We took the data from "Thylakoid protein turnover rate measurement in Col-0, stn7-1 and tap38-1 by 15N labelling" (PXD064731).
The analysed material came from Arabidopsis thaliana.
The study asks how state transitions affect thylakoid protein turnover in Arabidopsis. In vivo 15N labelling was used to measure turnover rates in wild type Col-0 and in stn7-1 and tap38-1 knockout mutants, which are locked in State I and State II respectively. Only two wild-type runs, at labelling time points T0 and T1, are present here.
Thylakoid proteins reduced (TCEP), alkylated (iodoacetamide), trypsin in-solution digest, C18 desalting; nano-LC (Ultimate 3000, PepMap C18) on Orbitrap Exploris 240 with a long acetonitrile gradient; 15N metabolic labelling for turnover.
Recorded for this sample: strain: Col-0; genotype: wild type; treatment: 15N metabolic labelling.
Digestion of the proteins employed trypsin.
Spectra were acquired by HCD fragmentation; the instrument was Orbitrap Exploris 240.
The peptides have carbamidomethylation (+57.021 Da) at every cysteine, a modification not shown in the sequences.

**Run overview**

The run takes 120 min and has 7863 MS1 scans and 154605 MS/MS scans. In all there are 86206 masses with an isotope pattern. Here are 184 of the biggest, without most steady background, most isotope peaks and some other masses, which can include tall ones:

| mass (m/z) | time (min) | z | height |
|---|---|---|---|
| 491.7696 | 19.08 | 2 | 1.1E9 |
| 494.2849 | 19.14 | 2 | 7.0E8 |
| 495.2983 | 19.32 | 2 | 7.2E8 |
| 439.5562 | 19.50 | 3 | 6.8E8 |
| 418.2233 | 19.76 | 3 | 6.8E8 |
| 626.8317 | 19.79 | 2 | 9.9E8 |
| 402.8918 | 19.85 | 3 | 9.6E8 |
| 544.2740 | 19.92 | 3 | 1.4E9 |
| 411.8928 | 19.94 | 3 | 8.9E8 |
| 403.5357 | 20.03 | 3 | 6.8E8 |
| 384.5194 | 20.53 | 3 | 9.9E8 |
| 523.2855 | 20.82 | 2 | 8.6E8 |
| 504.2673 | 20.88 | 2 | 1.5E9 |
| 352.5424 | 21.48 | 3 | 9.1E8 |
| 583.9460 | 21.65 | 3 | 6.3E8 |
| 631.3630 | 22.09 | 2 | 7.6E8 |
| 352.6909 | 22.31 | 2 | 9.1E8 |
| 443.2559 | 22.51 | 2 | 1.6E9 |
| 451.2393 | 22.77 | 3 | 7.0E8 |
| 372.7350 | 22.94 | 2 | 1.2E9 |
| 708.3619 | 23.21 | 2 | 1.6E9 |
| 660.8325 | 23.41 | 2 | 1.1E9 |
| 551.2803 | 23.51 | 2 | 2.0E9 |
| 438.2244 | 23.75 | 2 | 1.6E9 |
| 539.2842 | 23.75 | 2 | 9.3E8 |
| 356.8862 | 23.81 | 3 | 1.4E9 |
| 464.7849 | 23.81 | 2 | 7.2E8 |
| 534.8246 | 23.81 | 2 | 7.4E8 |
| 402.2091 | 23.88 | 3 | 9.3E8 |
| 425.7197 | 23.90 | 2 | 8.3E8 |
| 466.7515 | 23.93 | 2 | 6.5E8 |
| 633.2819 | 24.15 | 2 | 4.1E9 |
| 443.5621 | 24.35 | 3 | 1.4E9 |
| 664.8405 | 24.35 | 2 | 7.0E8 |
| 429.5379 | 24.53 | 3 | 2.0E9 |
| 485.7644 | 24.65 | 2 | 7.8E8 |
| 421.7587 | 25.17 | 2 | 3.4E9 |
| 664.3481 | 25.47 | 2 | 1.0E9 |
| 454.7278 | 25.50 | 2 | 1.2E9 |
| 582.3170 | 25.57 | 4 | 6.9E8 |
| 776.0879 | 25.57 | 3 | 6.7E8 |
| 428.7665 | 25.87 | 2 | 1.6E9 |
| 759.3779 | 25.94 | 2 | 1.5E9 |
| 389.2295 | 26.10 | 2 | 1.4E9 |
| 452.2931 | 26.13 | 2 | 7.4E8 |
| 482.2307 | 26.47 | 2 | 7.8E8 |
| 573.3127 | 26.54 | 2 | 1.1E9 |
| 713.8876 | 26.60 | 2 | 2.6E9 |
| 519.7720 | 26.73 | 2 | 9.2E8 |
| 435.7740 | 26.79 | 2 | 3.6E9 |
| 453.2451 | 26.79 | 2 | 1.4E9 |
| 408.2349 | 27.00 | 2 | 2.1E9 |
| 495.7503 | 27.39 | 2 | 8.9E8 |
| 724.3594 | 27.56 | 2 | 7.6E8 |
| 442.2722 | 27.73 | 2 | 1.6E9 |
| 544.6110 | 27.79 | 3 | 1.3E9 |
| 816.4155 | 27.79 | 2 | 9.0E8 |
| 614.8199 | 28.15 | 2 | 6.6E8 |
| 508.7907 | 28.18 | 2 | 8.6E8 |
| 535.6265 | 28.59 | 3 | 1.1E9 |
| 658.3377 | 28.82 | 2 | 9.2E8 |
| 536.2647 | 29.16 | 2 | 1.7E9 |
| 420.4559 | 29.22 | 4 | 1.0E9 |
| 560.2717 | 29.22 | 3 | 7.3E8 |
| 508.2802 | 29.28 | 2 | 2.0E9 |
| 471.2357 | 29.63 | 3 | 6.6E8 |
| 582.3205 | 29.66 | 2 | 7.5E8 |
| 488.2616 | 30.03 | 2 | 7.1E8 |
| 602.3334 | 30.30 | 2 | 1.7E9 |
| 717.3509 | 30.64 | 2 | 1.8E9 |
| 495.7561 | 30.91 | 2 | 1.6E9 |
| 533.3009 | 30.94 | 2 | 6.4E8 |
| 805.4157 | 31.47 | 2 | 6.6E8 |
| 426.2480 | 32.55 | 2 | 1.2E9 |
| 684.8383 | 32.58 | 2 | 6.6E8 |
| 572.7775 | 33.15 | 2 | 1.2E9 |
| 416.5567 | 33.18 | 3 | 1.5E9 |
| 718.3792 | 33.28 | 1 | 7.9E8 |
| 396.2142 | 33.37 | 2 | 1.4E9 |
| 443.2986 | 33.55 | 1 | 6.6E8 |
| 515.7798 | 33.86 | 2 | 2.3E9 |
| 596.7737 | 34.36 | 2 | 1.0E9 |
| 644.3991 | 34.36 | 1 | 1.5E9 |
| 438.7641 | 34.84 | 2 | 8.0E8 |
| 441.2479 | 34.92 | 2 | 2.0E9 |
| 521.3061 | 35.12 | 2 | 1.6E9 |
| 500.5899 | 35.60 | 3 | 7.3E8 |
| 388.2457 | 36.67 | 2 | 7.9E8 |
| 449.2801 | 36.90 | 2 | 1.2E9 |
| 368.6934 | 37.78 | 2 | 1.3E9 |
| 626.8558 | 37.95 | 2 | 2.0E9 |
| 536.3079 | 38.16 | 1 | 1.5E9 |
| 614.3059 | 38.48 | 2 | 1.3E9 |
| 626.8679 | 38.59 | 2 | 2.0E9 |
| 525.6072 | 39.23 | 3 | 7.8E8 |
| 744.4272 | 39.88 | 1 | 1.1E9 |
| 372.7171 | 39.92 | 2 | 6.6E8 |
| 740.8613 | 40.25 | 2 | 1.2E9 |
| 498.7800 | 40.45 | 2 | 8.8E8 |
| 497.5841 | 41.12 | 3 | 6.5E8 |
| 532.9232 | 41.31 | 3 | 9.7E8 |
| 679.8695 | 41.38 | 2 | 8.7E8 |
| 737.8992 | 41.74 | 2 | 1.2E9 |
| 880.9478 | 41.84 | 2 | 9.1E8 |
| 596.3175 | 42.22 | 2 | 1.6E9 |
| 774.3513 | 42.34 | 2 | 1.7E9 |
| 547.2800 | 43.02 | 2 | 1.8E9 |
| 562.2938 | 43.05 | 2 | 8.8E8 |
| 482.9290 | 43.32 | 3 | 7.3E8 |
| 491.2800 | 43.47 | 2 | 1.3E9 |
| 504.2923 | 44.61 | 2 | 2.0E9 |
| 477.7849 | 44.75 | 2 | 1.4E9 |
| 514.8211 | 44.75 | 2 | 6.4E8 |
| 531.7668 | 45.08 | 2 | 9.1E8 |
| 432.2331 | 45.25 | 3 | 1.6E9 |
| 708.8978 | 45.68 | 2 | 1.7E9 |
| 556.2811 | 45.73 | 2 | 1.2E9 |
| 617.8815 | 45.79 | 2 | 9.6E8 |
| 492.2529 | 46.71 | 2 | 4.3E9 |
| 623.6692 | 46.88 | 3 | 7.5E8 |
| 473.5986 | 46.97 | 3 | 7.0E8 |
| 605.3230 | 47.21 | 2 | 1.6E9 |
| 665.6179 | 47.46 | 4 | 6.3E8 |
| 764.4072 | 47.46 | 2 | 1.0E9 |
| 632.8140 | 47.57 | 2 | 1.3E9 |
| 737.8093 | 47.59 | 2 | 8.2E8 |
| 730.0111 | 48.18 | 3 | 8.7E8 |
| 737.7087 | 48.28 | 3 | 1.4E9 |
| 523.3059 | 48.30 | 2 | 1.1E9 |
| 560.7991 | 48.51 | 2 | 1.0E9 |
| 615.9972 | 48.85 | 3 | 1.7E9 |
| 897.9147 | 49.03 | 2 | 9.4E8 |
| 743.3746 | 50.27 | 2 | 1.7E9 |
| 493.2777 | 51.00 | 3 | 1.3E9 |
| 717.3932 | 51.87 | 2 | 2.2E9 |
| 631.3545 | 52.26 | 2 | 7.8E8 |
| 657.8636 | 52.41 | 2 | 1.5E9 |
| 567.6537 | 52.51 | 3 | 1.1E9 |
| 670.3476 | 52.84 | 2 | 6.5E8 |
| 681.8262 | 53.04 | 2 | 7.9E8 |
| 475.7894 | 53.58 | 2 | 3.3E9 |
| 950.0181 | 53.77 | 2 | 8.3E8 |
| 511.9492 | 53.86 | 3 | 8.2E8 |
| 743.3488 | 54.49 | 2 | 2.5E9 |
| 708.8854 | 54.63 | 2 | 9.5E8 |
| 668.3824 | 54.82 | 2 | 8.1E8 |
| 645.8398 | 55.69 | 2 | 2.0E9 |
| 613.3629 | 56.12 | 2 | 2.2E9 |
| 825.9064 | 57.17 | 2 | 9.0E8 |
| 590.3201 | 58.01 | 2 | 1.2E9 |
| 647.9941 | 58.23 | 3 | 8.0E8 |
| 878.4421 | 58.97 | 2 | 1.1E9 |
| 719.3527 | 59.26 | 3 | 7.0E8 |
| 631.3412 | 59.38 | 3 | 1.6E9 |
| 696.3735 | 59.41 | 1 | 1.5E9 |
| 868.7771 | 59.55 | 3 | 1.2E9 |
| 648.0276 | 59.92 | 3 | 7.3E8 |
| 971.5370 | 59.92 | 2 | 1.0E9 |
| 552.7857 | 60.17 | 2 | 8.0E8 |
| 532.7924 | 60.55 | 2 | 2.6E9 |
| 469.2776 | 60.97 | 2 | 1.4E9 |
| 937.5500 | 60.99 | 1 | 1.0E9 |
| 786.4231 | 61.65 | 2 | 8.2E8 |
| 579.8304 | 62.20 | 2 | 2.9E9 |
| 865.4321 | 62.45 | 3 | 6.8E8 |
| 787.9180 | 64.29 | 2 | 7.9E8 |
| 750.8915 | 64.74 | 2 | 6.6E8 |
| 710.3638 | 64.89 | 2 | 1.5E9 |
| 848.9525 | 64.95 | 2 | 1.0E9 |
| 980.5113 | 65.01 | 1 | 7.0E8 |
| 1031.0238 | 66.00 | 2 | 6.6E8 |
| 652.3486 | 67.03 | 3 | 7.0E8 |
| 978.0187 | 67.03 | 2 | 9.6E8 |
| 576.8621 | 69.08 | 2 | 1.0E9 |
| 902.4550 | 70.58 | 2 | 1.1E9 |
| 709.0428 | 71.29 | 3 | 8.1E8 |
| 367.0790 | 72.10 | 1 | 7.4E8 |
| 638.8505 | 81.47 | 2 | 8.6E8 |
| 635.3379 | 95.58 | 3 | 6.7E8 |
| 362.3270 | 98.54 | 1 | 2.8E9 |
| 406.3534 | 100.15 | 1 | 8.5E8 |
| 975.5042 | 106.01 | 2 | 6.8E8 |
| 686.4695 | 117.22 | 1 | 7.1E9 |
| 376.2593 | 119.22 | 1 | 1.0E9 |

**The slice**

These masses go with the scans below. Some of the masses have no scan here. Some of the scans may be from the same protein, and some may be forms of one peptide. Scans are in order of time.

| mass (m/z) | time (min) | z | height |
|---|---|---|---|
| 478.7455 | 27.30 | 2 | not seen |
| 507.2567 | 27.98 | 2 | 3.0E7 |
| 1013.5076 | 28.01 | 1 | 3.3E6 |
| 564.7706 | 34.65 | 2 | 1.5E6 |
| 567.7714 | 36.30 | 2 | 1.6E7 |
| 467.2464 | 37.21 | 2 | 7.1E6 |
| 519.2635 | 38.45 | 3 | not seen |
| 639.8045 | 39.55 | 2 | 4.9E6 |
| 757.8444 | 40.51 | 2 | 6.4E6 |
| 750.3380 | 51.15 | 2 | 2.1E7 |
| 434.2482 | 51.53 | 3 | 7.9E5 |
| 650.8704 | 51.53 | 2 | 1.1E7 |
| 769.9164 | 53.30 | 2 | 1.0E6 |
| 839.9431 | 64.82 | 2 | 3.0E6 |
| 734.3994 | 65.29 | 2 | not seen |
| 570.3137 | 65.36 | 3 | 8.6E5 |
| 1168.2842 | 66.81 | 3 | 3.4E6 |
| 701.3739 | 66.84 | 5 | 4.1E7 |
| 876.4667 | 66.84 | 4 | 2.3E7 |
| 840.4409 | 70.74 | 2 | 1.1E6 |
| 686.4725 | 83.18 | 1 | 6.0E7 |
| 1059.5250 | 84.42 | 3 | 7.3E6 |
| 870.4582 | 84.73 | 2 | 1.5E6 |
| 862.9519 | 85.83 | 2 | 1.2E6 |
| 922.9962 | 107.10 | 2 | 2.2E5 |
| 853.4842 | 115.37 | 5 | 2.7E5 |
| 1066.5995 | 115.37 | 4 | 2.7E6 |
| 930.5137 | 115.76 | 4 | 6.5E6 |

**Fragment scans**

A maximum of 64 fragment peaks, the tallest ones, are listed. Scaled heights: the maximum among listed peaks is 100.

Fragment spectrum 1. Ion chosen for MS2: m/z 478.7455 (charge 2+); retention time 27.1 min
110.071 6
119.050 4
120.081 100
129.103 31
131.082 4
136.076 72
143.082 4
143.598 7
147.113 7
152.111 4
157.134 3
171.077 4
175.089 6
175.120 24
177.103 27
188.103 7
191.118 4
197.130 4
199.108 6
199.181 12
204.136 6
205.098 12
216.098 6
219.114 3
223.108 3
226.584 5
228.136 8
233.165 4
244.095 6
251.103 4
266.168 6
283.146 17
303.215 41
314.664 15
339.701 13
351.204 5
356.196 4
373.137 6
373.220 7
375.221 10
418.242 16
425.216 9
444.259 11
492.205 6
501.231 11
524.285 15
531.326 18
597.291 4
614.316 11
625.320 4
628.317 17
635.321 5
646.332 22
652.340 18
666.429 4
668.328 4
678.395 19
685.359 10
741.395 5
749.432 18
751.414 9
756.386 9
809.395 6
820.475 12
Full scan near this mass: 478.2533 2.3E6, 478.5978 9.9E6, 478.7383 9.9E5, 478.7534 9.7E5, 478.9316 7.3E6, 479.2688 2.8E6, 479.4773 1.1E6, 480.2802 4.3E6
Peaks accounted for: 147.113 = y1 +K, 204.136 = y2 +G, 351.204 = y3 +F, 628.317 = y5 +NY, 314.664 = y5(2+), 741.395 = y6 +L, 216.098 = b2 +NT, 129.103 = y1-H2O, 425.216 = b4-H2O, 188.103 = a2, 120.081 = F immonium, 136.076 = Y immonium
First choice: NTLNYFGK
Estimated confidence: 60%
Alternative assignments: none

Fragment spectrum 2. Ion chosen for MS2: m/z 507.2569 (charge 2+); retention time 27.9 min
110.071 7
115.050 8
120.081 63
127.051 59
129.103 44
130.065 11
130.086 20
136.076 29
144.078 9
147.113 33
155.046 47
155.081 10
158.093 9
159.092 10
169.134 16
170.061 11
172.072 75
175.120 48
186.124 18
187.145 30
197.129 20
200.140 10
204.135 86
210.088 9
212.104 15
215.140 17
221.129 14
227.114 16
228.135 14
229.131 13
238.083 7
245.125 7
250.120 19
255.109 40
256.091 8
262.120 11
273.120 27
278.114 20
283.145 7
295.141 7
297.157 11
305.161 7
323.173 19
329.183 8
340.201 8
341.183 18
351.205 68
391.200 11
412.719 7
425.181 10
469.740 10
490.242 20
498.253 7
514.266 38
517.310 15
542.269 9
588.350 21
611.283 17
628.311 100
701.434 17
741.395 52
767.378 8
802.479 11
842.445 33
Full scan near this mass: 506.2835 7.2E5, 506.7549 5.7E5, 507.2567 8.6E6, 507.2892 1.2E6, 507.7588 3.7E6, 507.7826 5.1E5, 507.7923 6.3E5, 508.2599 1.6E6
Peaks accounted for: 147.113 = y1 +K, 204.135 = y2 +G, 351.205 = y3 +F, 514.266 = y4 +Y, 628.311 = y5 +N, 741.395 = y6 +L, 842.445 = y7 +T, 172.072 = b2 +GN, 273.120 = b3 +T, 129.103 = y1-H2O, 130.086 = y1-NH3, 186.124 = y2-H2O, 611.283 = y5-NH3, 412.719 = y7-H2O(2+), 469.740 = y8-H2O(2+), 155.046 = b2-NH3, 255.109 = b3-H2O, 256.091 = b3-NH3, 144.078 = a2, 245.125 = a3, 498.253 = prec-H2O(2+), 187.145 = int TL-CO, 197.129 = int TL-H2O, 200.140 = int LN-CO, 215.140 = int TL, 228.135 = int LN, 250.120 = int NY-CO, 278.114 = int NY, 329.183 = int NTL, 391.200 = int LNY, 425.181 = int NYF, 120.081 = F immonium, 136.076 = Y immonium
First choice: GNTLNYFGK
Estimated confidence: 99%
Alternative assignments: none

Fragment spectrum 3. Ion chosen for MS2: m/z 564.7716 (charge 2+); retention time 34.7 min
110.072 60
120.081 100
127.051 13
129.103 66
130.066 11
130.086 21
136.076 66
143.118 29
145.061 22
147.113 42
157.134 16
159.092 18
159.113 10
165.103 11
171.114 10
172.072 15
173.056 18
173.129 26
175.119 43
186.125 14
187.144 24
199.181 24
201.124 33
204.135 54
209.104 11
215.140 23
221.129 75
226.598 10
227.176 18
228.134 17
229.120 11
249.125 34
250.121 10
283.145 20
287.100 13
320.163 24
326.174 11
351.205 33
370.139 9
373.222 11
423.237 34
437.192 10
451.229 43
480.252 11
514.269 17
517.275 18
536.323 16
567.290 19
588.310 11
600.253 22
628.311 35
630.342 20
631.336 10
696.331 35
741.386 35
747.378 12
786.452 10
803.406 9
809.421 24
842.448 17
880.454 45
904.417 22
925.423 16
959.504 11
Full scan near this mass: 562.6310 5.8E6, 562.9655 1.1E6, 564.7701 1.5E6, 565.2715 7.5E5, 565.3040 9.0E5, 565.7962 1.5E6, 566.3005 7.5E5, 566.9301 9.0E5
Against scan 2, the neutral mass is about 115.03 Da heavier. The peaks in common include that scan's y1, y2, y3, y4, y5 and y7. Moved by the same mass: that scan's b2 to 287.100 (b3 here).
Peaks accounted for: 147.113 = y1 +K, 204.135 = y2 +G, 351.205 = y3 +F, 514.269 = y4 +Y, 628.311 = y5 +N, 842.448 = y7 +TL, 173.056 = b2 +DG, 287.100 = b3 +N, 129.103 = y1-H2O, 130.086 = y1-NH3, 186.125 = y2-H2O, 370.139 = b4-H2O, 145.061 = a2, 120.081 = F immonium, 136.076 = Y immonium
First choice: DGNTLNYFGK
Estimated confidence: 99%
Alternative assignments: none

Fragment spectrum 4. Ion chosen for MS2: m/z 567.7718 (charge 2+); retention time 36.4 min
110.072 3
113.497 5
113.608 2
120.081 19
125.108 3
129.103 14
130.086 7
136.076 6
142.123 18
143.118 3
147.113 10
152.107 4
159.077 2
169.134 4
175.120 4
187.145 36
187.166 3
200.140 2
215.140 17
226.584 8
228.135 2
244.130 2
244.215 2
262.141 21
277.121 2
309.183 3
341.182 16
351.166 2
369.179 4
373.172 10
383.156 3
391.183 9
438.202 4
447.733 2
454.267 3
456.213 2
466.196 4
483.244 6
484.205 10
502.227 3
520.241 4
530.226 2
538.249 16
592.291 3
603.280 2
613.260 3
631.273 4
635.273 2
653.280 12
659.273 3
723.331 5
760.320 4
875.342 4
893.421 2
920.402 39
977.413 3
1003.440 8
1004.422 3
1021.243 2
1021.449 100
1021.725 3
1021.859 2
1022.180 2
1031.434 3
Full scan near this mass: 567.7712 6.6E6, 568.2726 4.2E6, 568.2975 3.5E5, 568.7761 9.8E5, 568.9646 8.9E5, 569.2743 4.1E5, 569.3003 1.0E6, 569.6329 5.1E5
Peaks accounted for: 147.113 = y1 +K, 262.141 = y2 +D, 391.183 = y3 +E, 538.249 = y4 +F, 653.280 = y5 +D, 920.402 = y8 +N[Ammonia-loss]GL, 1021.449 = y9 +T, 215.140 = b2 +IT, 369.179 = b4 +N[Ammonia-loss]G, 129.103 = y1-H2O, 130.086 = y1-NH3, 244.130 = y2-H2O, 373.172 = y3-H2O, 520.241 = y4-H2O, 635.273 = y5-H2O, 1003.440 = y9-H2O, 1004.422 = y9-NH3, 502.227 = y9-H2O(2+), 351.166 = b4-H2O, 187.145 = a2, 341.182 = a4, 277.121 = int FE, 383.156 = int N[Ammonia-loss]GLD, 120.081 = F immonium
First choice: ITN[Ammonia-loss]GLDFEDK
Estimated confidence: 75%
Alternative assignments: none

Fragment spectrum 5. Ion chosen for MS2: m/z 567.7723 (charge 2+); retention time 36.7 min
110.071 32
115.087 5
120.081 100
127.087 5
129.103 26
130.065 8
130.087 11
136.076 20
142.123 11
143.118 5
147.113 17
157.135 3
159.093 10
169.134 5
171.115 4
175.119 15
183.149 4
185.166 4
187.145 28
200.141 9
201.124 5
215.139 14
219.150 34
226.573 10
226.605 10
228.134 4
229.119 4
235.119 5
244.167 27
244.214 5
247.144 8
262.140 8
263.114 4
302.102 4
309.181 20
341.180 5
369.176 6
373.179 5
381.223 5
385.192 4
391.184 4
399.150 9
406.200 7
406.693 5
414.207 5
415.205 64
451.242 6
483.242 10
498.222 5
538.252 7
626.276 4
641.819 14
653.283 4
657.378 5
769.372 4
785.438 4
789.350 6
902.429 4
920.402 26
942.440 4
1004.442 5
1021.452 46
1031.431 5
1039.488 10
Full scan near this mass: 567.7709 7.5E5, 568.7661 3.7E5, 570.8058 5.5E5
Peaks accounted for: 147.113 = y1 +K, 262.140 = y2 +D, 391.184 = y3 +E, 538.252 = y4 +F, 653.283 = y5 +D, 920.402 = y8 +N[Ammonia-loss]GL, 1021.452 = y9 +T, 215.139 = b2 +IT, 369.176 = b4 +N[Ammonia-loss]G, 129.103 = y1-H2O, 130.087 = y1-NH3, 187.145 = a2, 341.180 = a4, 120.081 = F immonium
First choice: ITN[Ammonia-loss]GLDFEDK
Estimated confidence: 70%
Alternative assignments: none

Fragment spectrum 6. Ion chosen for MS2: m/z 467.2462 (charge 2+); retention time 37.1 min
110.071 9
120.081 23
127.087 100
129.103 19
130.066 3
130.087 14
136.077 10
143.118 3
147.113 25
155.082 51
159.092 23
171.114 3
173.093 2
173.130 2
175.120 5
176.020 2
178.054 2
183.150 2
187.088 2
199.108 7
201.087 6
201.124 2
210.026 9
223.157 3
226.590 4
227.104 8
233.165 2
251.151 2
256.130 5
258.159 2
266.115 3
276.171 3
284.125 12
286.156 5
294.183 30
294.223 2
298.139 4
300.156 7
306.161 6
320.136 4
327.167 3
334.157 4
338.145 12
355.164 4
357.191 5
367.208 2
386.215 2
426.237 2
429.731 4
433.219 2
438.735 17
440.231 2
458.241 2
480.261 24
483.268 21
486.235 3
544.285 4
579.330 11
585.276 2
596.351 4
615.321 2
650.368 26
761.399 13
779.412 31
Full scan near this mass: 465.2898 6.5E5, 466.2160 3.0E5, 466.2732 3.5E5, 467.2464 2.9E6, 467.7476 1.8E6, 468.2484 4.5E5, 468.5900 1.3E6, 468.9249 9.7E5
Peaks accounted for: 147.113 = y1 +K, 294.183 = y2 +F, 480.261 = y3 +W, 579.330 = y4 +V, 650.368 = y5 +A, 779.412 = y6 +E, 438.735 = y7(2+) +P, 155.082 = b2 +GP, 284.125 = b3 +E, 355.164 = b4 +A, 129.103 = y1-H2O, 130.087 = y1-NH3, 276.171 = y2-H2O, 761.399 = y6-H2O, 429.731 = y7-H2O(2+), 266.115 = b3-H2O, 127.087 = a2, 256.130 = a3, 327.167 = a4, 458.241 = prec-H2O(2+), 143.118 = int AV-CO, 171.114 = int AV, 173.093 = int EA-CO, 199.108 = int PE-CO, 201.087 = int EA, 227.104 = int PE, 258.159 = int VW-CO, 286.156 = int VW, 298.139 = int PEA, 300.156 = int EAV, 306.161 = int WF-CO, 334.157 = int WF, 357.191 = int AVW, 486.235 = int EAVW, 120.081 = F immonium, 159.092 = W immonium
First choice: GPEAVWFK
Estimated confidence: 99%
Alternative assignments: none

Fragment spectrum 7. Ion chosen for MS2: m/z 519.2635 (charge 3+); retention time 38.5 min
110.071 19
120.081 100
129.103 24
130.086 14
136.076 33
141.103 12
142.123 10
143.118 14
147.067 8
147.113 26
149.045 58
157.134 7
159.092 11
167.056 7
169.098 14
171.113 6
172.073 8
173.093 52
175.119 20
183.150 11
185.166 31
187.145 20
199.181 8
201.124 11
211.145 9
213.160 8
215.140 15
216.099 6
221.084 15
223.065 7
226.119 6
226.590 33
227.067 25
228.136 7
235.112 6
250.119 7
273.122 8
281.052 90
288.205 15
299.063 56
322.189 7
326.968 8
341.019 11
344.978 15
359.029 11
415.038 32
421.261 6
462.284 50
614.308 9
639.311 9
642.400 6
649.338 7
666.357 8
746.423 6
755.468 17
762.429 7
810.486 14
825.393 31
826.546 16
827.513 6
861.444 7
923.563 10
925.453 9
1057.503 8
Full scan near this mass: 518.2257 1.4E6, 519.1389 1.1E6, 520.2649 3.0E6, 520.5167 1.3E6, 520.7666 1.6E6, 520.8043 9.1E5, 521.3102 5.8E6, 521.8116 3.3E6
Peaks accounted for: 173.093 = y2 +PG, 666.357 = y6, 1057.503 = y9 +DFE, 215.140 = b2 +IT, 614.308 = b6, 649.338 = y6-NH3, 925.453 = y8-NH3, 187.145 = a2, 273.122 = int TNG, 110.071 = H immonium, 120.081 = F immonium
First choice: ITNGLDFEDKLHPG
Estimated confidence: 60%
Alternative assignments: none

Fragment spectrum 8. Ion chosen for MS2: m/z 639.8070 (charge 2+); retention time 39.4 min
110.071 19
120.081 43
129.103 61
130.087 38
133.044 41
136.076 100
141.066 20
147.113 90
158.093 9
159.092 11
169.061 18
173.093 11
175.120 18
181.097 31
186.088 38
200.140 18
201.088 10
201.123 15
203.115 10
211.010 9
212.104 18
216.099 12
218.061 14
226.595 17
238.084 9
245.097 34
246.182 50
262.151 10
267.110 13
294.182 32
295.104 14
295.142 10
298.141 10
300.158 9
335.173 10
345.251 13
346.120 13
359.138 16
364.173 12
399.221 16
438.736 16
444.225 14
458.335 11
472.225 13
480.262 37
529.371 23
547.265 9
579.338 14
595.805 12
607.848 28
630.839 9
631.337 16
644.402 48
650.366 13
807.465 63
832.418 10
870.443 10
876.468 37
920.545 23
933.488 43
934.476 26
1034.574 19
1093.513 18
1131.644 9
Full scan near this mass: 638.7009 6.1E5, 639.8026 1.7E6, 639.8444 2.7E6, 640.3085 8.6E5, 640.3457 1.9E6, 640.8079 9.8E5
Against scan 6, the neutral mass is about 345.12 Da heavier. Recurring here: that scan's y1, y2, y3, y4, y5 and y7(2+).
Peaks accounted for: 147.113 = y1 +K, 294.182 = y2 +F, 480.262 = y3 +W, 579.338 = y4 +V, 650.366 = y5 +A, 876.468 = y7 +PE, 438.736 = y7(2+), 933.488 = y8 +G, 1093.513 = y9 +C, 547.265 = y9(2+), 186.088 = b2 +AN, 346.120 = b3 +C, 129.103 = y1-H2O, 130.087 = y1-NH3, 169.061 = b2-NH3, 158.093 = a2, 298.141 = int PEA, 300.158 = int EAV, 120.081 = F immonium, 133.044 = C(cam) immonium, 159.092 = W immonium
First choice: ANCGPEAVWFK
Estimated confidence: 99%
Alternative assignments: none

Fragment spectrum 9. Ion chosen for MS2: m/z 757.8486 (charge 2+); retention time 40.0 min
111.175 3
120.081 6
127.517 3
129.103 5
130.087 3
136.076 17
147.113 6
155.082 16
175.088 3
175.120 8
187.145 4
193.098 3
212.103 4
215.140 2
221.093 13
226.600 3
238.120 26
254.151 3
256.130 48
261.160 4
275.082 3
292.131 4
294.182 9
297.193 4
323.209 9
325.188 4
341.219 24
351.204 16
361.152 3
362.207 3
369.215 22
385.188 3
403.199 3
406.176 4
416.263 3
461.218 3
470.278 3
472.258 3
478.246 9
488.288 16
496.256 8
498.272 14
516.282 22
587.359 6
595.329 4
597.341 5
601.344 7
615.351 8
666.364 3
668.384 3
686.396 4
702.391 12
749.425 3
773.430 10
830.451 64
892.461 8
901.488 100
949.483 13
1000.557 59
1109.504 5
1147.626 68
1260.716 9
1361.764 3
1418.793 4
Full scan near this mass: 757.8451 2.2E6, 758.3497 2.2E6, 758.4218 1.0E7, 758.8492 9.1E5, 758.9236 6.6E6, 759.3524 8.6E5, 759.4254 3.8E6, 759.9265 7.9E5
Peaks accounted for: 147.113 = y1 +K, 294.182 = y2 +F, 496.256 = y3 +W[Oxidation], 595.329 = y4 +V, 666.364 = y5 +A, 892.461 = y7 +PE, 949.483 = y8 +G, 1109.504 = y9 +C, 221.093 = b2 +YG, 292.131 = b3 +A, 406.176 = b4 +N, 129.103 = y1-H2O, 130.087 = y1-NH3, 478.246 = y3-H2O, 193.098 = a2, 120.081 = F immonium, 136.076 = Y immonium
First choice: YGANCGPEAVW[Oxidation]FK
Estimated confidence: 40%
Alternative assignments: none

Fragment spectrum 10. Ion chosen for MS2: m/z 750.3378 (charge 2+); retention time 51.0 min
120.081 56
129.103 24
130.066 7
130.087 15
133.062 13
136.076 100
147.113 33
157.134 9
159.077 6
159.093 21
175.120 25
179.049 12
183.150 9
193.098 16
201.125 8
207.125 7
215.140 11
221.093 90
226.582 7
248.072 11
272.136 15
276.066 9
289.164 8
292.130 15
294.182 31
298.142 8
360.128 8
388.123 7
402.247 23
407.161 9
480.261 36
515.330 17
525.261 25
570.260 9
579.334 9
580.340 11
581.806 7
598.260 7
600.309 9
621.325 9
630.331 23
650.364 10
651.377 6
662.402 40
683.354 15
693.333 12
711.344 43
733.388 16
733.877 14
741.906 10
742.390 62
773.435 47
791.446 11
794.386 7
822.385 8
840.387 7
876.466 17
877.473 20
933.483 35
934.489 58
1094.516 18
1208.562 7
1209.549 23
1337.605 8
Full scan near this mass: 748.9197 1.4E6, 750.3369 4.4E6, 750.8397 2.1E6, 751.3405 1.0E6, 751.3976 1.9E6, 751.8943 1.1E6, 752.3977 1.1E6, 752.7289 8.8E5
Compared with scan 8, the neutral mass is about 221.06 Da heavier. Recurring here: scan 8's y1, y2, y3, y4, y5, y7 and y8.
Peaks accounted for: 147.113 = y1 +K, 294.182 = y2 +F, 480.261 = y3 +W, 579.334 = y4 +V, 650.364 = y5 +A, 876.466 = y7 +PE, 933.483 = y8 +G, 1208.562 = y10 +N[Deamidated]C, 221.093 = b2 +YG, 292.130 = b3 +A, 407.161 = b4 +N[Deamidated], 129.103 = y1-H2O, 130.087 = y1-NH3, 193.098 = a2, 298.142 = int PEA, 120.081 = F immonium, 136.076 = Y immonium, 159.093 = W immonium
First choice: YGAN[Deamidated]CGPEAVWFK
Estimated confidence: 99%
Alternative assignments: none

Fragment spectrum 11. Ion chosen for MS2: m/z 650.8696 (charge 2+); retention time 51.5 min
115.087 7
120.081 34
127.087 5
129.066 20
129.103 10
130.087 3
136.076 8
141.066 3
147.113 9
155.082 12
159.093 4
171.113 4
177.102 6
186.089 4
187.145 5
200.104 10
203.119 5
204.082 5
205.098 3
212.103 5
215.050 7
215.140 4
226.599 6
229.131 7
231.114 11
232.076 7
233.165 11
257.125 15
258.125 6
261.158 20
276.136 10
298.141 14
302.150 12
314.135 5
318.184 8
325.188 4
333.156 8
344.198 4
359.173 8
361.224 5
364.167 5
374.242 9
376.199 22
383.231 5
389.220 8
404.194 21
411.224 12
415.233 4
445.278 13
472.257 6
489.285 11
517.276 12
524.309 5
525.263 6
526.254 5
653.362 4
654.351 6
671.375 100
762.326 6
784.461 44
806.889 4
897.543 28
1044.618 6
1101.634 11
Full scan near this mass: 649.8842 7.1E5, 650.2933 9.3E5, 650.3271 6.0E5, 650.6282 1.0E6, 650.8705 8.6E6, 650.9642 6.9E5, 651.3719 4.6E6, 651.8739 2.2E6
Peaks accounted for: 147.113 = y1 +K, 261.158 = y2 +N, 374.242 = y3 +L, 445.278 = y4 +A, 671.375 = y6 +PE, 784.461 = y7 +I, 897.543 = y8 +I, 1044.618 = y9 +F, 1101.634 = y10 +G, 129.066 = b2 +GA, 200.104 = b3 +A, 257.125 = b4 +G, 404.194 = b5 +F, 517.276 = b6 +I, 129.103 = y1-H2O, 130.087 = y1-NH3, 653.362 = y6-H2O, 654.351 = y6-NH3, 229.131 = a4, 376.199 = a5, 489.285 = a6, 177.102 = int GF-CO, 205.098 = int GF, 276.136 = int AGF, 298.141 = int PEA, 318.184 = int GFI, 389.220 = int AGFI, 411.224 = int IPEA, 120.081 = F immonium
First choice: GAAGFIIPEALNK
Estimated confidence: 99%
Alternative assignments: none

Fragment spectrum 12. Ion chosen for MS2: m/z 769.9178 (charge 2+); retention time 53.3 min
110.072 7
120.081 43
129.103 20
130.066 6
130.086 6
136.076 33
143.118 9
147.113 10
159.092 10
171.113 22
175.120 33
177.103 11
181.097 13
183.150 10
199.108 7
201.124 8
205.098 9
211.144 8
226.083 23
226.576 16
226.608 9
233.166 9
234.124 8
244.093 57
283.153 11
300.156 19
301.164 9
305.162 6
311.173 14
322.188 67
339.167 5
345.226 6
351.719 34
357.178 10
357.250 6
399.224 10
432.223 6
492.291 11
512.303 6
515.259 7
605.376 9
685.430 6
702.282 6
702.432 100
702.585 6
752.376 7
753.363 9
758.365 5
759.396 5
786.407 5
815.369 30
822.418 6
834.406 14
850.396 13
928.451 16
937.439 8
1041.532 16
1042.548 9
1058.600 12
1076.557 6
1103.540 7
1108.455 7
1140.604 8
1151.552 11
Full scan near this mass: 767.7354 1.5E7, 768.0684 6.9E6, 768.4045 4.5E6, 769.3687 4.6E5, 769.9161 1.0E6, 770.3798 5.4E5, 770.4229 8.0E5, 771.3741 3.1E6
Peaks accounted for: 175.120 = y1 +R, 815.369 = y7, 928.451 = y8 +L, 1041.532 = y9 +L, 1140.604 = y10 +V, 171.113 = b2 +VA, 300.156 = b3 +E, 399.224 = b4 +V, 143.118 = a2, 136.076 = Y immonium
First choice: VAEVVLLGGAEYYR
Estimated confidence: 99%
Alternative assignments: none

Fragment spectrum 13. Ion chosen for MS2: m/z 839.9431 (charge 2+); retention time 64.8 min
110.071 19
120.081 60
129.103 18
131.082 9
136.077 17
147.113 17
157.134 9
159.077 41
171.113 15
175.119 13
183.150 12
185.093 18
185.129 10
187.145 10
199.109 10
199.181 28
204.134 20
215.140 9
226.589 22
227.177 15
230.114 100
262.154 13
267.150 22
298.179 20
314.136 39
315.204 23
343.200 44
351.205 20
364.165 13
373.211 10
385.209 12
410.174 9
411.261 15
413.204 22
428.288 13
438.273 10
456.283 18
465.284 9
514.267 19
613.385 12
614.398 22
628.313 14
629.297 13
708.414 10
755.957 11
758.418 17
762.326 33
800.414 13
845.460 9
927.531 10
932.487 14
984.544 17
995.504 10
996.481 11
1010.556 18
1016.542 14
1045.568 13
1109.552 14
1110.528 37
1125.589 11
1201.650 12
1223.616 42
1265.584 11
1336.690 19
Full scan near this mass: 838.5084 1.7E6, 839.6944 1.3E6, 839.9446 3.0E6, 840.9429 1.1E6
Compared with scan 3, this peptide measures about 550.34 Da heavier. Shared peaks include that scan's y1, y2, y3, y4 and y5.
Peaks accounted for: 147.113 = y1 +K, 204.134 = y2 +G, 351.205 = y3 +F, 514.267 = y4 +Y, 628.313 = y5 +N, 1110.528 = y10, 1223.616 = y11 +L, 1336.690 = y12 +L, 159.077 = b2 +TG, 230.114 = b3 +A, 343.200 = b4 +L, 456.283 = b5 +L, 129.103 = y1-H2O, 995.504 = y9-H2O, 996.481 = y9-NH3, 438.273 = b5-H2O, 131.082 = a2, 315.204 = a4, 428.288 = a5, 157.134 = int AL-CO, 185.129 = int AL, 187.145 = int TL-CO, 199.181 = int LL-CO, 215.140 = int TL, 227.177 = int LL, 120.081 = F immonium, 136.077 = Y immonium
First choice: TGALLLD[Dehydrated]GNTLNYFGK
Estimated confidence: 75%
Alternative assignments: TGALLLDGNT[Dehydrated]LNYFGK [15%]
The site of the modification is ambiguous.

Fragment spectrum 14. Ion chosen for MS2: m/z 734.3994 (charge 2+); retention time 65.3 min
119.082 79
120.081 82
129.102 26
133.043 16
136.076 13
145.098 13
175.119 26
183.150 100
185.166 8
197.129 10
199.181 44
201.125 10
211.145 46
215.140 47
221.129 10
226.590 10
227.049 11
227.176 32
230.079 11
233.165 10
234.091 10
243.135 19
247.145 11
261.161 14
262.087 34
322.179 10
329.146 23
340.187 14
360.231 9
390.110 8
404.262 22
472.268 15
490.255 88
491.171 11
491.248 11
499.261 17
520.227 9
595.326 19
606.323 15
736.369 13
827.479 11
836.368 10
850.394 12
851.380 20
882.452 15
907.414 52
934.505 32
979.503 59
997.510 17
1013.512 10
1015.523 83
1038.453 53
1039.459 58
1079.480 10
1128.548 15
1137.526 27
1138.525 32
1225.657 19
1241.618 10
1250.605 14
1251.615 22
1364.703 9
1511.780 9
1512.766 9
Peaks accounted for: 1013.512 = y9, 1128.548 = y10 +D, 1241.618 = y11 +L, 227.176 = b2 +LL, 129.102 = y1-H2O, 199.181 = a2, 120.081 = F immonium, 136.076 = Y immonium
First choice: LLLDGNTLNYFGK
Estimated confidence: 50%
Alternative assignments: none

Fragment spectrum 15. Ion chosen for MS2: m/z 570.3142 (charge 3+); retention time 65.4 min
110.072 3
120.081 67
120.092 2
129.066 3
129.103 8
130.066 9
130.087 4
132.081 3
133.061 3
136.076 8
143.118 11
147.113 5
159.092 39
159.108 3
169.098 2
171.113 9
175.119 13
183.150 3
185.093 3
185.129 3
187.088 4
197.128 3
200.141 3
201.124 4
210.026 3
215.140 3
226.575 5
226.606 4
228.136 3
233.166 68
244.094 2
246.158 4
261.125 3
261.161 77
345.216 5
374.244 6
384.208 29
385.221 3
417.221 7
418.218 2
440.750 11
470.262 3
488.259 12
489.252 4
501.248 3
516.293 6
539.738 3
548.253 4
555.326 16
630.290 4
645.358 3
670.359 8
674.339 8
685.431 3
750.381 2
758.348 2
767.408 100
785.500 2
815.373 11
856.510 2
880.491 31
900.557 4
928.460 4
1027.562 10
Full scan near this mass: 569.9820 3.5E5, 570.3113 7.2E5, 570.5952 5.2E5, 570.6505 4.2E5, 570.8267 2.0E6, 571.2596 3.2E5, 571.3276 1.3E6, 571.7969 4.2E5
Against scan 12, the neutral mass is about 170.10 Da heavier. The peaks in common include that scan's y1, y7 and y8. Moved by the same mass: that scan's b3 to 470.262 (b5 here).
Peaks accounted for: 175.119 = y1 +R, 501.248 = y3 +YY, 630.290 = y4 +E, 758.348 = y6 +GA, 815.373 = y7 +G, 928.460 = y8 +L, 171.113 = b2 +AV, 470.262 = b5 +VAE, 143.118 = a2, 136.076 = Y immonium
First choice: AVVAEVVLLGGAEYYR
Estimated confidence: 70%
Alternative assignments: none

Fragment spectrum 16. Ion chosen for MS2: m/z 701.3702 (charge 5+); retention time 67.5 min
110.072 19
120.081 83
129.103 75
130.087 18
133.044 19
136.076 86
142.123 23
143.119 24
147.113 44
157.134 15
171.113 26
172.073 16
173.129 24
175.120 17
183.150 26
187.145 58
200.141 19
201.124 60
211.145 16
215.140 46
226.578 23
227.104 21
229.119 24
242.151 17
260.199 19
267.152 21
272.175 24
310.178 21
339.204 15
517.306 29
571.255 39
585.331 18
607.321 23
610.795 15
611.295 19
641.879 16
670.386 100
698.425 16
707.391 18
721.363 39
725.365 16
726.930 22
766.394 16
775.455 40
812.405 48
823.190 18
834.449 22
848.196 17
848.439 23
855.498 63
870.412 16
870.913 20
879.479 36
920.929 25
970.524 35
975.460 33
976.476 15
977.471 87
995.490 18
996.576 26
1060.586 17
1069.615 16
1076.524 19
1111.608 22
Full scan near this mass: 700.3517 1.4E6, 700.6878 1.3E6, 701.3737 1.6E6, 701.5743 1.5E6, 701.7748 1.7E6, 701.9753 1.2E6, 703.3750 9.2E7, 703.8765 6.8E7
Peaks accounted for: 147.113 = y1 +K, 260.199 = y2 +L, 187.145 = y3(2+) +L, 855.498 = y8, 970.524 = y9 +D, 585.331 = y11(2+) +AK, 641.879 = y12(2+) +L, 670.386 = y13(2+) +G, 726.930 = y14(2+) +L, 775.455 = y15(2+) +P, 517.306 = y15(3+), 1060.586 = y21(2+), 707.391 = y21(3+), 215.140 = b2 +IT, 977.471 = b18(2+), 129.103 = y1-H2O, 130.087 = y1-NH3, 242.151 = int GLA, 571.255 = int PGGPFD, 110.072 = H immonium, 120.081 = F immonium
First choice: ITNGLDFEDKLHPGGPFDPLGLAKDPEQGALLK
Estimated confidence: 90%
Alternative assignments: none

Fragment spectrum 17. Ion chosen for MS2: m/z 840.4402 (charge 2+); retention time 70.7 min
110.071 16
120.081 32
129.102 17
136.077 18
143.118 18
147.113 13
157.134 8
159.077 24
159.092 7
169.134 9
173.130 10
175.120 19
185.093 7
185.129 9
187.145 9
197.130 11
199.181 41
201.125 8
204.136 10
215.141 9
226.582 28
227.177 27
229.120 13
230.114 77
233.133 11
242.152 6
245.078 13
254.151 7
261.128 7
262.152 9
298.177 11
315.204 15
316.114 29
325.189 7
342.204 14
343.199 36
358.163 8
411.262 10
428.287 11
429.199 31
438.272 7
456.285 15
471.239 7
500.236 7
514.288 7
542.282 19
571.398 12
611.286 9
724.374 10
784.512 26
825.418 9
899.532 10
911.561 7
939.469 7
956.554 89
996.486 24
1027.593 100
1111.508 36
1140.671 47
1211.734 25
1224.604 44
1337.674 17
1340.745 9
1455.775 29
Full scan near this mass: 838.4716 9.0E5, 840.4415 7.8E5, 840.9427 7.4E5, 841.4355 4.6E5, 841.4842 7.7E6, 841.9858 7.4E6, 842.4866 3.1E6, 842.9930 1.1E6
Peaks accounted for: 147.113 = y1 +K, 204.136 = y2 +G, 611.286 = y5 +N[Ammonia-loss]YF, 724.374 = y6 +L, 825.418 = y7 +T, 939.469 = y8 +N, 996.486 = y9 +G, 1111.508 = y10 +D, 1224.604 = y11 +L, 1337.674 = y12 +L, 159.077 = b2 +TG, 230.114 = b3 +A, 343.199 = b4 +L, 456.285 = b5 +L, 129.102 = y1-H2O, 325.189 = b4-H2O, 438.272 = b5-H2O, 315.204 = a4, 428.287 = a5, 242.152 = int GAL, 342.204 = int LLD, 120.081 = F immonium, 136.077 = Y immonium
First choice: TGALLLDGNTLN[Ammonia-loss]YFGK
Estimated confidence: 70%
Alternative assignments: none

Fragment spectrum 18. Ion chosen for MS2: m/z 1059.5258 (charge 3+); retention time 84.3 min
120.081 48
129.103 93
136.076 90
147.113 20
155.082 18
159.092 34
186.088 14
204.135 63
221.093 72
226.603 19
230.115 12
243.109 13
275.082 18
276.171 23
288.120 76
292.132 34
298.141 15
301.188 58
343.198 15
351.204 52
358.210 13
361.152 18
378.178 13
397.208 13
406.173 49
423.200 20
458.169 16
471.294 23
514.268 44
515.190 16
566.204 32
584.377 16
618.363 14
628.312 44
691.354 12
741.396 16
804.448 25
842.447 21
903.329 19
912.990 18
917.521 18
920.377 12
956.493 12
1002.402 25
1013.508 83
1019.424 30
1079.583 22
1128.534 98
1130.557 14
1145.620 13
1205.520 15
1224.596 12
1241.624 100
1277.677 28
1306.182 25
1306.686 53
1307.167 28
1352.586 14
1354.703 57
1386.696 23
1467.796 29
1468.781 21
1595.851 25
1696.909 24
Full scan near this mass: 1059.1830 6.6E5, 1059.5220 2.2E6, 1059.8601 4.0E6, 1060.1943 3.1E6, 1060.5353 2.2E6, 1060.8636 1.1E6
Against scan 3, the neutral mass is about 2048.03 Da heavier. Shared peaks include scan 3's y1, y2, y3, y4, y5 and y7.
Peaks accounted for: 147.113 = y1 +K, 204.135 = y2 +G, 351.204 = y3 +F, 514.268 = y4 +Y, 628.312 = y5 +N, 741.396 = y6 +L, 842.447 = y7 +T, 956.493 = y8 +N, 1013.508 = y9 +G, 1128.534 = y10 +D, 1241.624 = y11 +L, 1354.703 = y12 +L, 1467.796 = y13 +L, 1595.851 = y15 +GA, 1696.909 = y16 +T, 912.990 = y17(2+) +K, 1079.583 = y19(2+) +WF, 1277.677 = y23(2+), 1306.182 = y24(2+) +G, 221.093 = b2 +YG, 292.132 = b3 +A, 406.173 = b4 +N, 566.204 = b5 +C, 1019.424 = b10, 1205.520 = b11 +W, 1352.586 = b12 +F, 129.103 = y1-H2O, 1224.596 = y11-NH3, 903.329 = b9-NH3, 1002.402 = b10-NH3, 378.178 = a4, 155.082 = int GP, 186.088 = int AN, 230.115 = int TGA, 243.109 = int GAN, 275.082 = int NC, 276.171 = int FK, 298.141 = int PEA, 343.198 = int TGAL, 358.210 = int KTGA, 397.208 = int PEAV, 120.081 = F immonium, 136.076 = Y immonium, 159.092 = W immonium, 1306.686 = y24(2+) iso1
First choice: YGANCGPEAVWFKTGALLLDGNTLNYFGK
Estimated confidence: 99%
Alternative assignments: none

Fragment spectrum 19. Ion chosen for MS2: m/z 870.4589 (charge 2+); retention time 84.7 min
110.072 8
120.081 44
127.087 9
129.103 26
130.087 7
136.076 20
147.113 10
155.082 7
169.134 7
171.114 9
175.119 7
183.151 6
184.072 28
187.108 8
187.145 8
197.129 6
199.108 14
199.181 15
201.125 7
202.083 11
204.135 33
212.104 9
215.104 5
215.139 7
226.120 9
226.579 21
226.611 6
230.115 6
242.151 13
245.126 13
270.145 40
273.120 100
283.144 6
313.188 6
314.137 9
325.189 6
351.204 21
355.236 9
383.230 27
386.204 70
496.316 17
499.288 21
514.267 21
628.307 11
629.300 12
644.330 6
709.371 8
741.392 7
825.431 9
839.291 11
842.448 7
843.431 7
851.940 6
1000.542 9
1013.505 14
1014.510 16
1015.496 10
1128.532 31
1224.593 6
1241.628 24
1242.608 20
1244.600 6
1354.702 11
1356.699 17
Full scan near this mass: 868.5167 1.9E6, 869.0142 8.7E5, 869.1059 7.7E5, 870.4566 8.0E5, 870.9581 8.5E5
Against scan 3, the neutral mass is about 611.37 Da heavier. Recurring here: that scan's y1, y2, y3, y4, y5 and y7.
Peaks accounted for: 147.113 = y1 +K, 204.135 = y2 +G, 351.204 = y3 +F, 514.267 = y4 +Y, 628.307 = y5 +N, 741.392 = y6 +L, 842.448 = y7 +T, 1013.505 = y9 +GN, 1128.532 = y10 +D, 1241.628 = y11 +L, 1354.702 = y12 +L, 202.083 = b2 +[Carbamyl]-TG, 273.120 = b3 +A, 386.204 = b4 +L, 499.288 = b5 +L, 129.103 = y1-H2O, 130.087 = y1-NH3, 187.108 = y2-NH3, 1224.593 = y11-NH3, 184.072 = b2-H2O, 245.126 = a3, 187.145 = int TL-CO, 197.129 = int TL-H2O, 215.139 = int TL, 242.151 = int GAL, 355.236 = int GALL, 120.081 = F immonium, 136.076 = Y immonium, 1014.510 = y9 iso1
First choice: [Carbamyl]-TGALLLDGNTLNYFGK
Estimated confidence: 90%
Alternative assignments: none

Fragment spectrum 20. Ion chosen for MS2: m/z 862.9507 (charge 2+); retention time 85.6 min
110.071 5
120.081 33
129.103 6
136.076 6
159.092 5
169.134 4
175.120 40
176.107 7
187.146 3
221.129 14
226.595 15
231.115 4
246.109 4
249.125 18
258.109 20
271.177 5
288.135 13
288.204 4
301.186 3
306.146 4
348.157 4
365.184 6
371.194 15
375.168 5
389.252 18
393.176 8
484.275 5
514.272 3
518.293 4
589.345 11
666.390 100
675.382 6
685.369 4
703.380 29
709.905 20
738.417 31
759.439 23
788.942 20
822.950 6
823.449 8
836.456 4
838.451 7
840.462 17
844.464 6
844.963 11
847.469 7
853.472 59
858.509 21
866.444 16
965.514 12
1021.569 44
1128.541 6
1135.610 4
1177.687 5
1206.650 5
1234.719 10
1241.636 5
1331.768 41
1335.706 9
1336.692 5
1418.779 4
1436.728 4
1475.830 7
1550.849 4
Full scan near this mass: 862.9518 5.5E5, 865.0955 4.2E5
Peaks accounted for: 514.272 = y4, 1128.541 = y10, 1241.636 = y11 +L, 258.109 = b3 +[Formyl]-TGA, 371.194 = b4 +L, 484.275 = b5 +L, 129.103 = y1-H2O, 1336.692 = y12-H2O, 866.444 = b9-NH3, 120.081 = F immonium, 136.076 = Y immonium
First choice: [Formyl]-TGALLLDGNTLNYFGK
Estimated confidence: 40%
Alternative assignments: none

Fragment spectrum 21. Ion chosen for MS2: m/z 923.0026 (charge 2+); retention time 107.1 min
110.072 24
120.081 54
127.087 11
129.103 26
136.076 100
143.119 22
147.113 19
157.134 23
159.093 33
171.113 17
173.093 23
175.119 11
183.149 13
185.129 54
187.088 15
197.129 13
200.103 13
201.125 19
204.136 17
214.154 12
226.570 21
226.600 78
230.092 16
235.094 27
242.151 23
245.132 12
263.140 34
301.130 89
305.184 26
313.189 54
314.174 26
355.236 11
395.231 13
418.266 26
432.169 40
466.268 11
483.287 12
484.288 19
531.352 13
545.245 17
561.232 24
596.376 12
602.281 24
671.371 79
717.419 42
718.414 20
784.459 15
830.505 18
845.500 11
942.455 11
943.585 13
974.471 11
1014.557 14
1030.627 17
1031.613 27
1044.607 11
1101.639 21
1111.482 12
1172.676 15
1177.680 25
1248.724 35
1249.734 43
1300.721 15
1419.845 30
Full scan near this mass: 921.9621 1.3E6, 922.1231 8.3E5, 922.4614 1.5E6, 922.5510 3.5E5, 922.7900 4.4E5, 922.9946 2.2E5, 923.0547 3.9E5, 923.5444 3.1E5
Against scan 11, this peptide measures about 544.27 Da heavier. Recurring here: scan 11's y1, y6, y7, y9 and y10.
Peaks accounted for: 147.113 = y1 +K, 671.371 = y6, 784.459 = y7 +I, 1044.607 = y9 +FI, 1101.639 = y10 +G, 1172.676 = y11 +A, 1300.721 = y13 +GA, 230.092 = b1 +[Carbamyl]-W, 301.130 = b2 +A, 432.169 = b3 +M, 545.245 = b4 +L, 602.281 = b5 +G, 129.103 = y1-H2O, 200.103 = int GAA, 242.151 = int LGA, 313.189 = int LGAA, 314.174 = int EAL, 120.081 = F immonium, 159.093 = W immonium
First choice: [Carbamyl]-WAMLGAAGFIIPEALNK
Estimated confidence: 90%
Alternative assignments: none

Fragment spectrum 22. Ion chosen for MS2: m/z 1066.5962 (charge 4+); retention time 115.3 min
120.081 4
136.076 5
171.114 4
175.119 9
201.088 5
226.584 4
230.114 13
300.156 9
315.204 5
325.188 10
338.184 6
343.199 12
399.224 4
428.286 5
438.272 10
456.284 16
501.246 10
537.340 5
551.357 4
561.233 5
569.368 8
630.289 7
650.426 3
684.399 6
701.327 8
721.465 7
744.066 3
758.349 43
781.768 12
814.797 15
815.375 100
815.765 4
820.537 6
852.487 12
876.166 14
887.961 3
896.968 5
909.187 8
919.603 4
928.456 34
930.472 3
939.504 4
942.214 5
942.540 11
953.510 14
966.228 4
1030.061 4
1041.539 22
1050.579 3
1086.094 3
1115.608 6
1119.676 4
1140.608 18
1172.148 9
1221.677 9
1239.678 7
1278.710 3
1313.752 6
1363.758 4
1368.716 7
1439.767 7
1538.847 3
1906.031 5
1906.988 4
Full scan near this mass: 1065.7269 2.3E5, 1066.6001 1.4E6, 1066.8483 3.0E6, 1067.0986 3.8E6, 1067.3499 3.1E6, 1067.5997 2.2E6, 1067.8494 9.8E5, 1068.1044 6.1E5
Compared with scan 12, the neutral mass is about 2724.53 Da heavier. The peaks in common include scan 12's y1, y7, y8, y9 and y10.
Peaks accounted for: 175.119 = y1 +R, 338.184 = y2 +Y, 501.246 = y3 +Y, 630.289 = y4 +E, 701.327 = y5 +A, 758.349 = y6 +G, 815.375 = y7 +G, 928.456 = y8 +L, 1041.539 = y9 +L, 1140.608 = y10 +V, 1239.678 = y11 +V, 1368.716 = y12 +E, 1439.767 = y13 +A, 230.114 = b3 +TGA, 343.199 = b4 +L, 456.284 = b5 +L, 569.368 = b6 +L, 684.399 = b7 +D, 896.968 = b17(2+), 953.510 = b18(2+) +I, 1115.608 = b21(2+) +PIN, 1172.148 = b22(2+) +L, 1221.677 = b23(2+) +V, 325.188 = b4-H2O, 438.272 = b5-H2O, 551.357 = b6-H2O, 887.961 = b17-H2O(2+), 315.204 = a4, 428.286 = a5, 171.114 = int AV, 201.088 = int AE, 300.156 = int VAE, 399.224 = int LLDG, 537.340 = int PINLV, 650.426 = int PINLVL, 120.081 = F immonium, 136.076 = Y immonium
First choice: TGALLLDGNTLNYFGKNIPINLVLAVVAEVVLLGGAEYYR
Estimated confidence: 99%
Alternative assignments: none

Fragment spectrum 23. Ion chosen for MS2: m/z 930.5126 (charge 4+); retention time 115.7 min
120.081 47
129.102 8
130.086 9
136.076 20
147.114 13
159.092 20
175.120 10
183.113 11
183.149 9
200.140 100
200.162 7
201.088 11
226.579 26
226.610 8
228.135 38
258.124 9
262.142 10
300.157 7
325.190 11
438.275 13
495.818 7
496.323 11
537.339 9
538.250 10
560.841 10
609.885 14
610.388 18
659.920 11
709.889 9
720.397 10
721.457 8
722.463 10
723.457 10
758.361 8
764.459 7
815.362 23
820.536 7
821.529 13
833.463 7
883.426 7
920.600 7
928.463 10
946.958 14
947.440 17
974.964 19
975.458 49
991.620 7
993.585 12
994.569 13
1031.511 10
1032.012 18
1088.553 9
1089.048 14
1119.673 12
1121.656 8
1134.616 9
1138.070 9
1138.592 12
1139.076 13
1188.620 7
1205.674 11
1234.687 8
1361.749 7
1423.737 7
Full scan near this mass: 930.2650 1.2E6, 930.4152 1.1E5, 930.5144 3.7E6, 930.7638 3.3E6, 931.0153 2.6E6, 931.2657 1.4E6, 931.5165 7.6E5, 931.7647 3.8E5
Peaks accounted for: 147.114 = y1 +K, 262.142 = y2 +D, 538.250 = y4 +FE, 974.964 = y17(2+), 1031.511 = y18(2+) +L, 228.135 = b2 +NI, 325.190 = b3 +P, 438.275 = b4 +I, 764.459 = b7 +NLV, 129.102 = y1-H2O, 130.086 = y1-NH3, 200.140 = a2, 300.157 = int VAE, 120.081 = F immonium, 136.076 = Y immonium, 1032.012 = y18(2+) iso1
First choice: NIPINLVLAVVAEVVLLGGAEYYRITN[Deamidated]GLDFEDK
Estimated confidence: 70%
Alternative assignments: none

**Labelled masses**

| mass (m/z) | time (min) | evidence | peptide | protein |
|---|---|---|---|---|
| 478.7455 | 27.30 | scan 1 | NTLNYFGK (uncertain) | LHCB5, if the peptide is right |
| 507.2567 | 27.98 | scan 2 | GNTLNYFGK | LHCB5 |
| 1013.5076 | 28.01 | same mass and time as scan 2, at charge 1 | GNTLNYFGK | LHCB5 |
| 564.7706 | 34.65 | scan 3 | DGNTLNYFGK | LHCB5 |
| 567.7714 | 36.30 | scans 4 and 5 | ITN[Ammonia-loss]GLDFEDK (uncertain) | LHCB5, if the peptide is right |
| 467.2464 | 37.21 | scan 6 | GPEAVWFK | LHCB5 |
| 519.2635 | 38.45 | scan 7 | ITNGLDFEDKLHPG (uncertain) | LHCB5, if the peptide is right |
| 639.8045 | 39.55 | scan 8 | ANCGPEAVWFK | LHCB5 |
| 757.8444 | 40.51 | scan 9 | YGANCGPEAVW[Oxidation]FK (only a guess) | LHCB5, if the peptide is right |
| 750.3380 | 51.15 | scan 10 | YGAN[Deamidated]CGPEAVWFK | LHCB5 |
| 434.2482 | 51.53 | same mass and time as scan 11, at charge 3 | GAAGFIIPEALNK | LHCB5 |
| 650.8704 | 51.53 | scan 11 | GAAGFIIPEALNK | LHCB5 |
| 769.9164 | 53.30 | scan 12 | VAEVVLLGGAEYYR | LHCB5 |
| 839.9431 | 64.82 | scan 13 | TGALLLD[Dehydrated]GNTLNYFGK (site uncertain) | LHCB5 |
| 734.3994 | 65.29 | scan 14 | LLLDGNTLNYFGK (only a guess) | LHCB5, if the peptide is right |
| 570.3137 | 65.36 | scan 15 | AVVAEVVLLGGAEYYR (uncertain) | LHCB5, if the peptide is right |
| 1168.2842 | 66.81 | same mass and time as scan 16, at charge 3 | ITNGLDFEDKLHPGGPFDPLGLAKDPEQGALLK | LHCB5 |
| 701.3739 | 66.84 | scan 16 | ITNGLDFEDKLHPGGPFDPLGLAKDPEQGALLK | LHCB5 |
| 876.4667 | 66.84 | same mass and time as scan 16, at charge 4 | ITNGLDFEDKLHPGGPFDPLGLAKDPEQGALLK | LHCB5 |
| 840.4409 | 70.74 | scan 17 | TGALLLDGNTLN[Ammonia-loss]YFGK (uncertain) | LHCB5, if the peptide is right |
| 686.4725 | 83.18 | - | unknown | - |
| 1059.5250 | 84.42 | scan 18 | YGANCGPEAVWFKTGALLLDGNTLNYFGK | LHCB5 |
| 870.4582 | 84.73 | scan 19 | [Carbamyl]-TGALLLDGNTLNYFGK | LHCB5 |
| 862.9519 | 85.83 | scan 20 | [Formyl]-TGALLLDGNTLNYFGK (only a guess) | LHCB5, if the peptide is right |
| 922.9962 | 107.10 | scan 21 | [Carbamyl]-WAMLGAAGFIIPEALNK | LHCB5 |
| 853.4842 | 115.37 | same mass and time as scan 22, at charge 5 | TGALLLDGNTLNYFGKNIPINLVLAVVAEVVLLGGAEYYR | LHCB5 |
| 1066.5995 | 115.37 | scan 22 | TGALLLDGNTLNYFGKNIPINLVLAVVAEVVLLGGAEYYR | LHCB5 |
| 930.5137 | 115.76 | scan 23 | NIPINLVLAVVAEVVLLGGAEYYRITN[Deamidated]GLDFEDK (uncertain) | LHCB5, if the peptide is right |

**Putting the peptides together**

- Scans 2, 3, 6, 8, 10, 11, 12, 13, 16, 18, 19, 21 and 22: 12 peptides of Chlorophyll a-b binding protein CP26, chloroplastic (LHCB5, Q9XF89). These scans cover residues 120-222 of its 280 residues. Scans 1, 4, 5, 7, 9, 14, 15, 17, 20 and 23 may belong here too.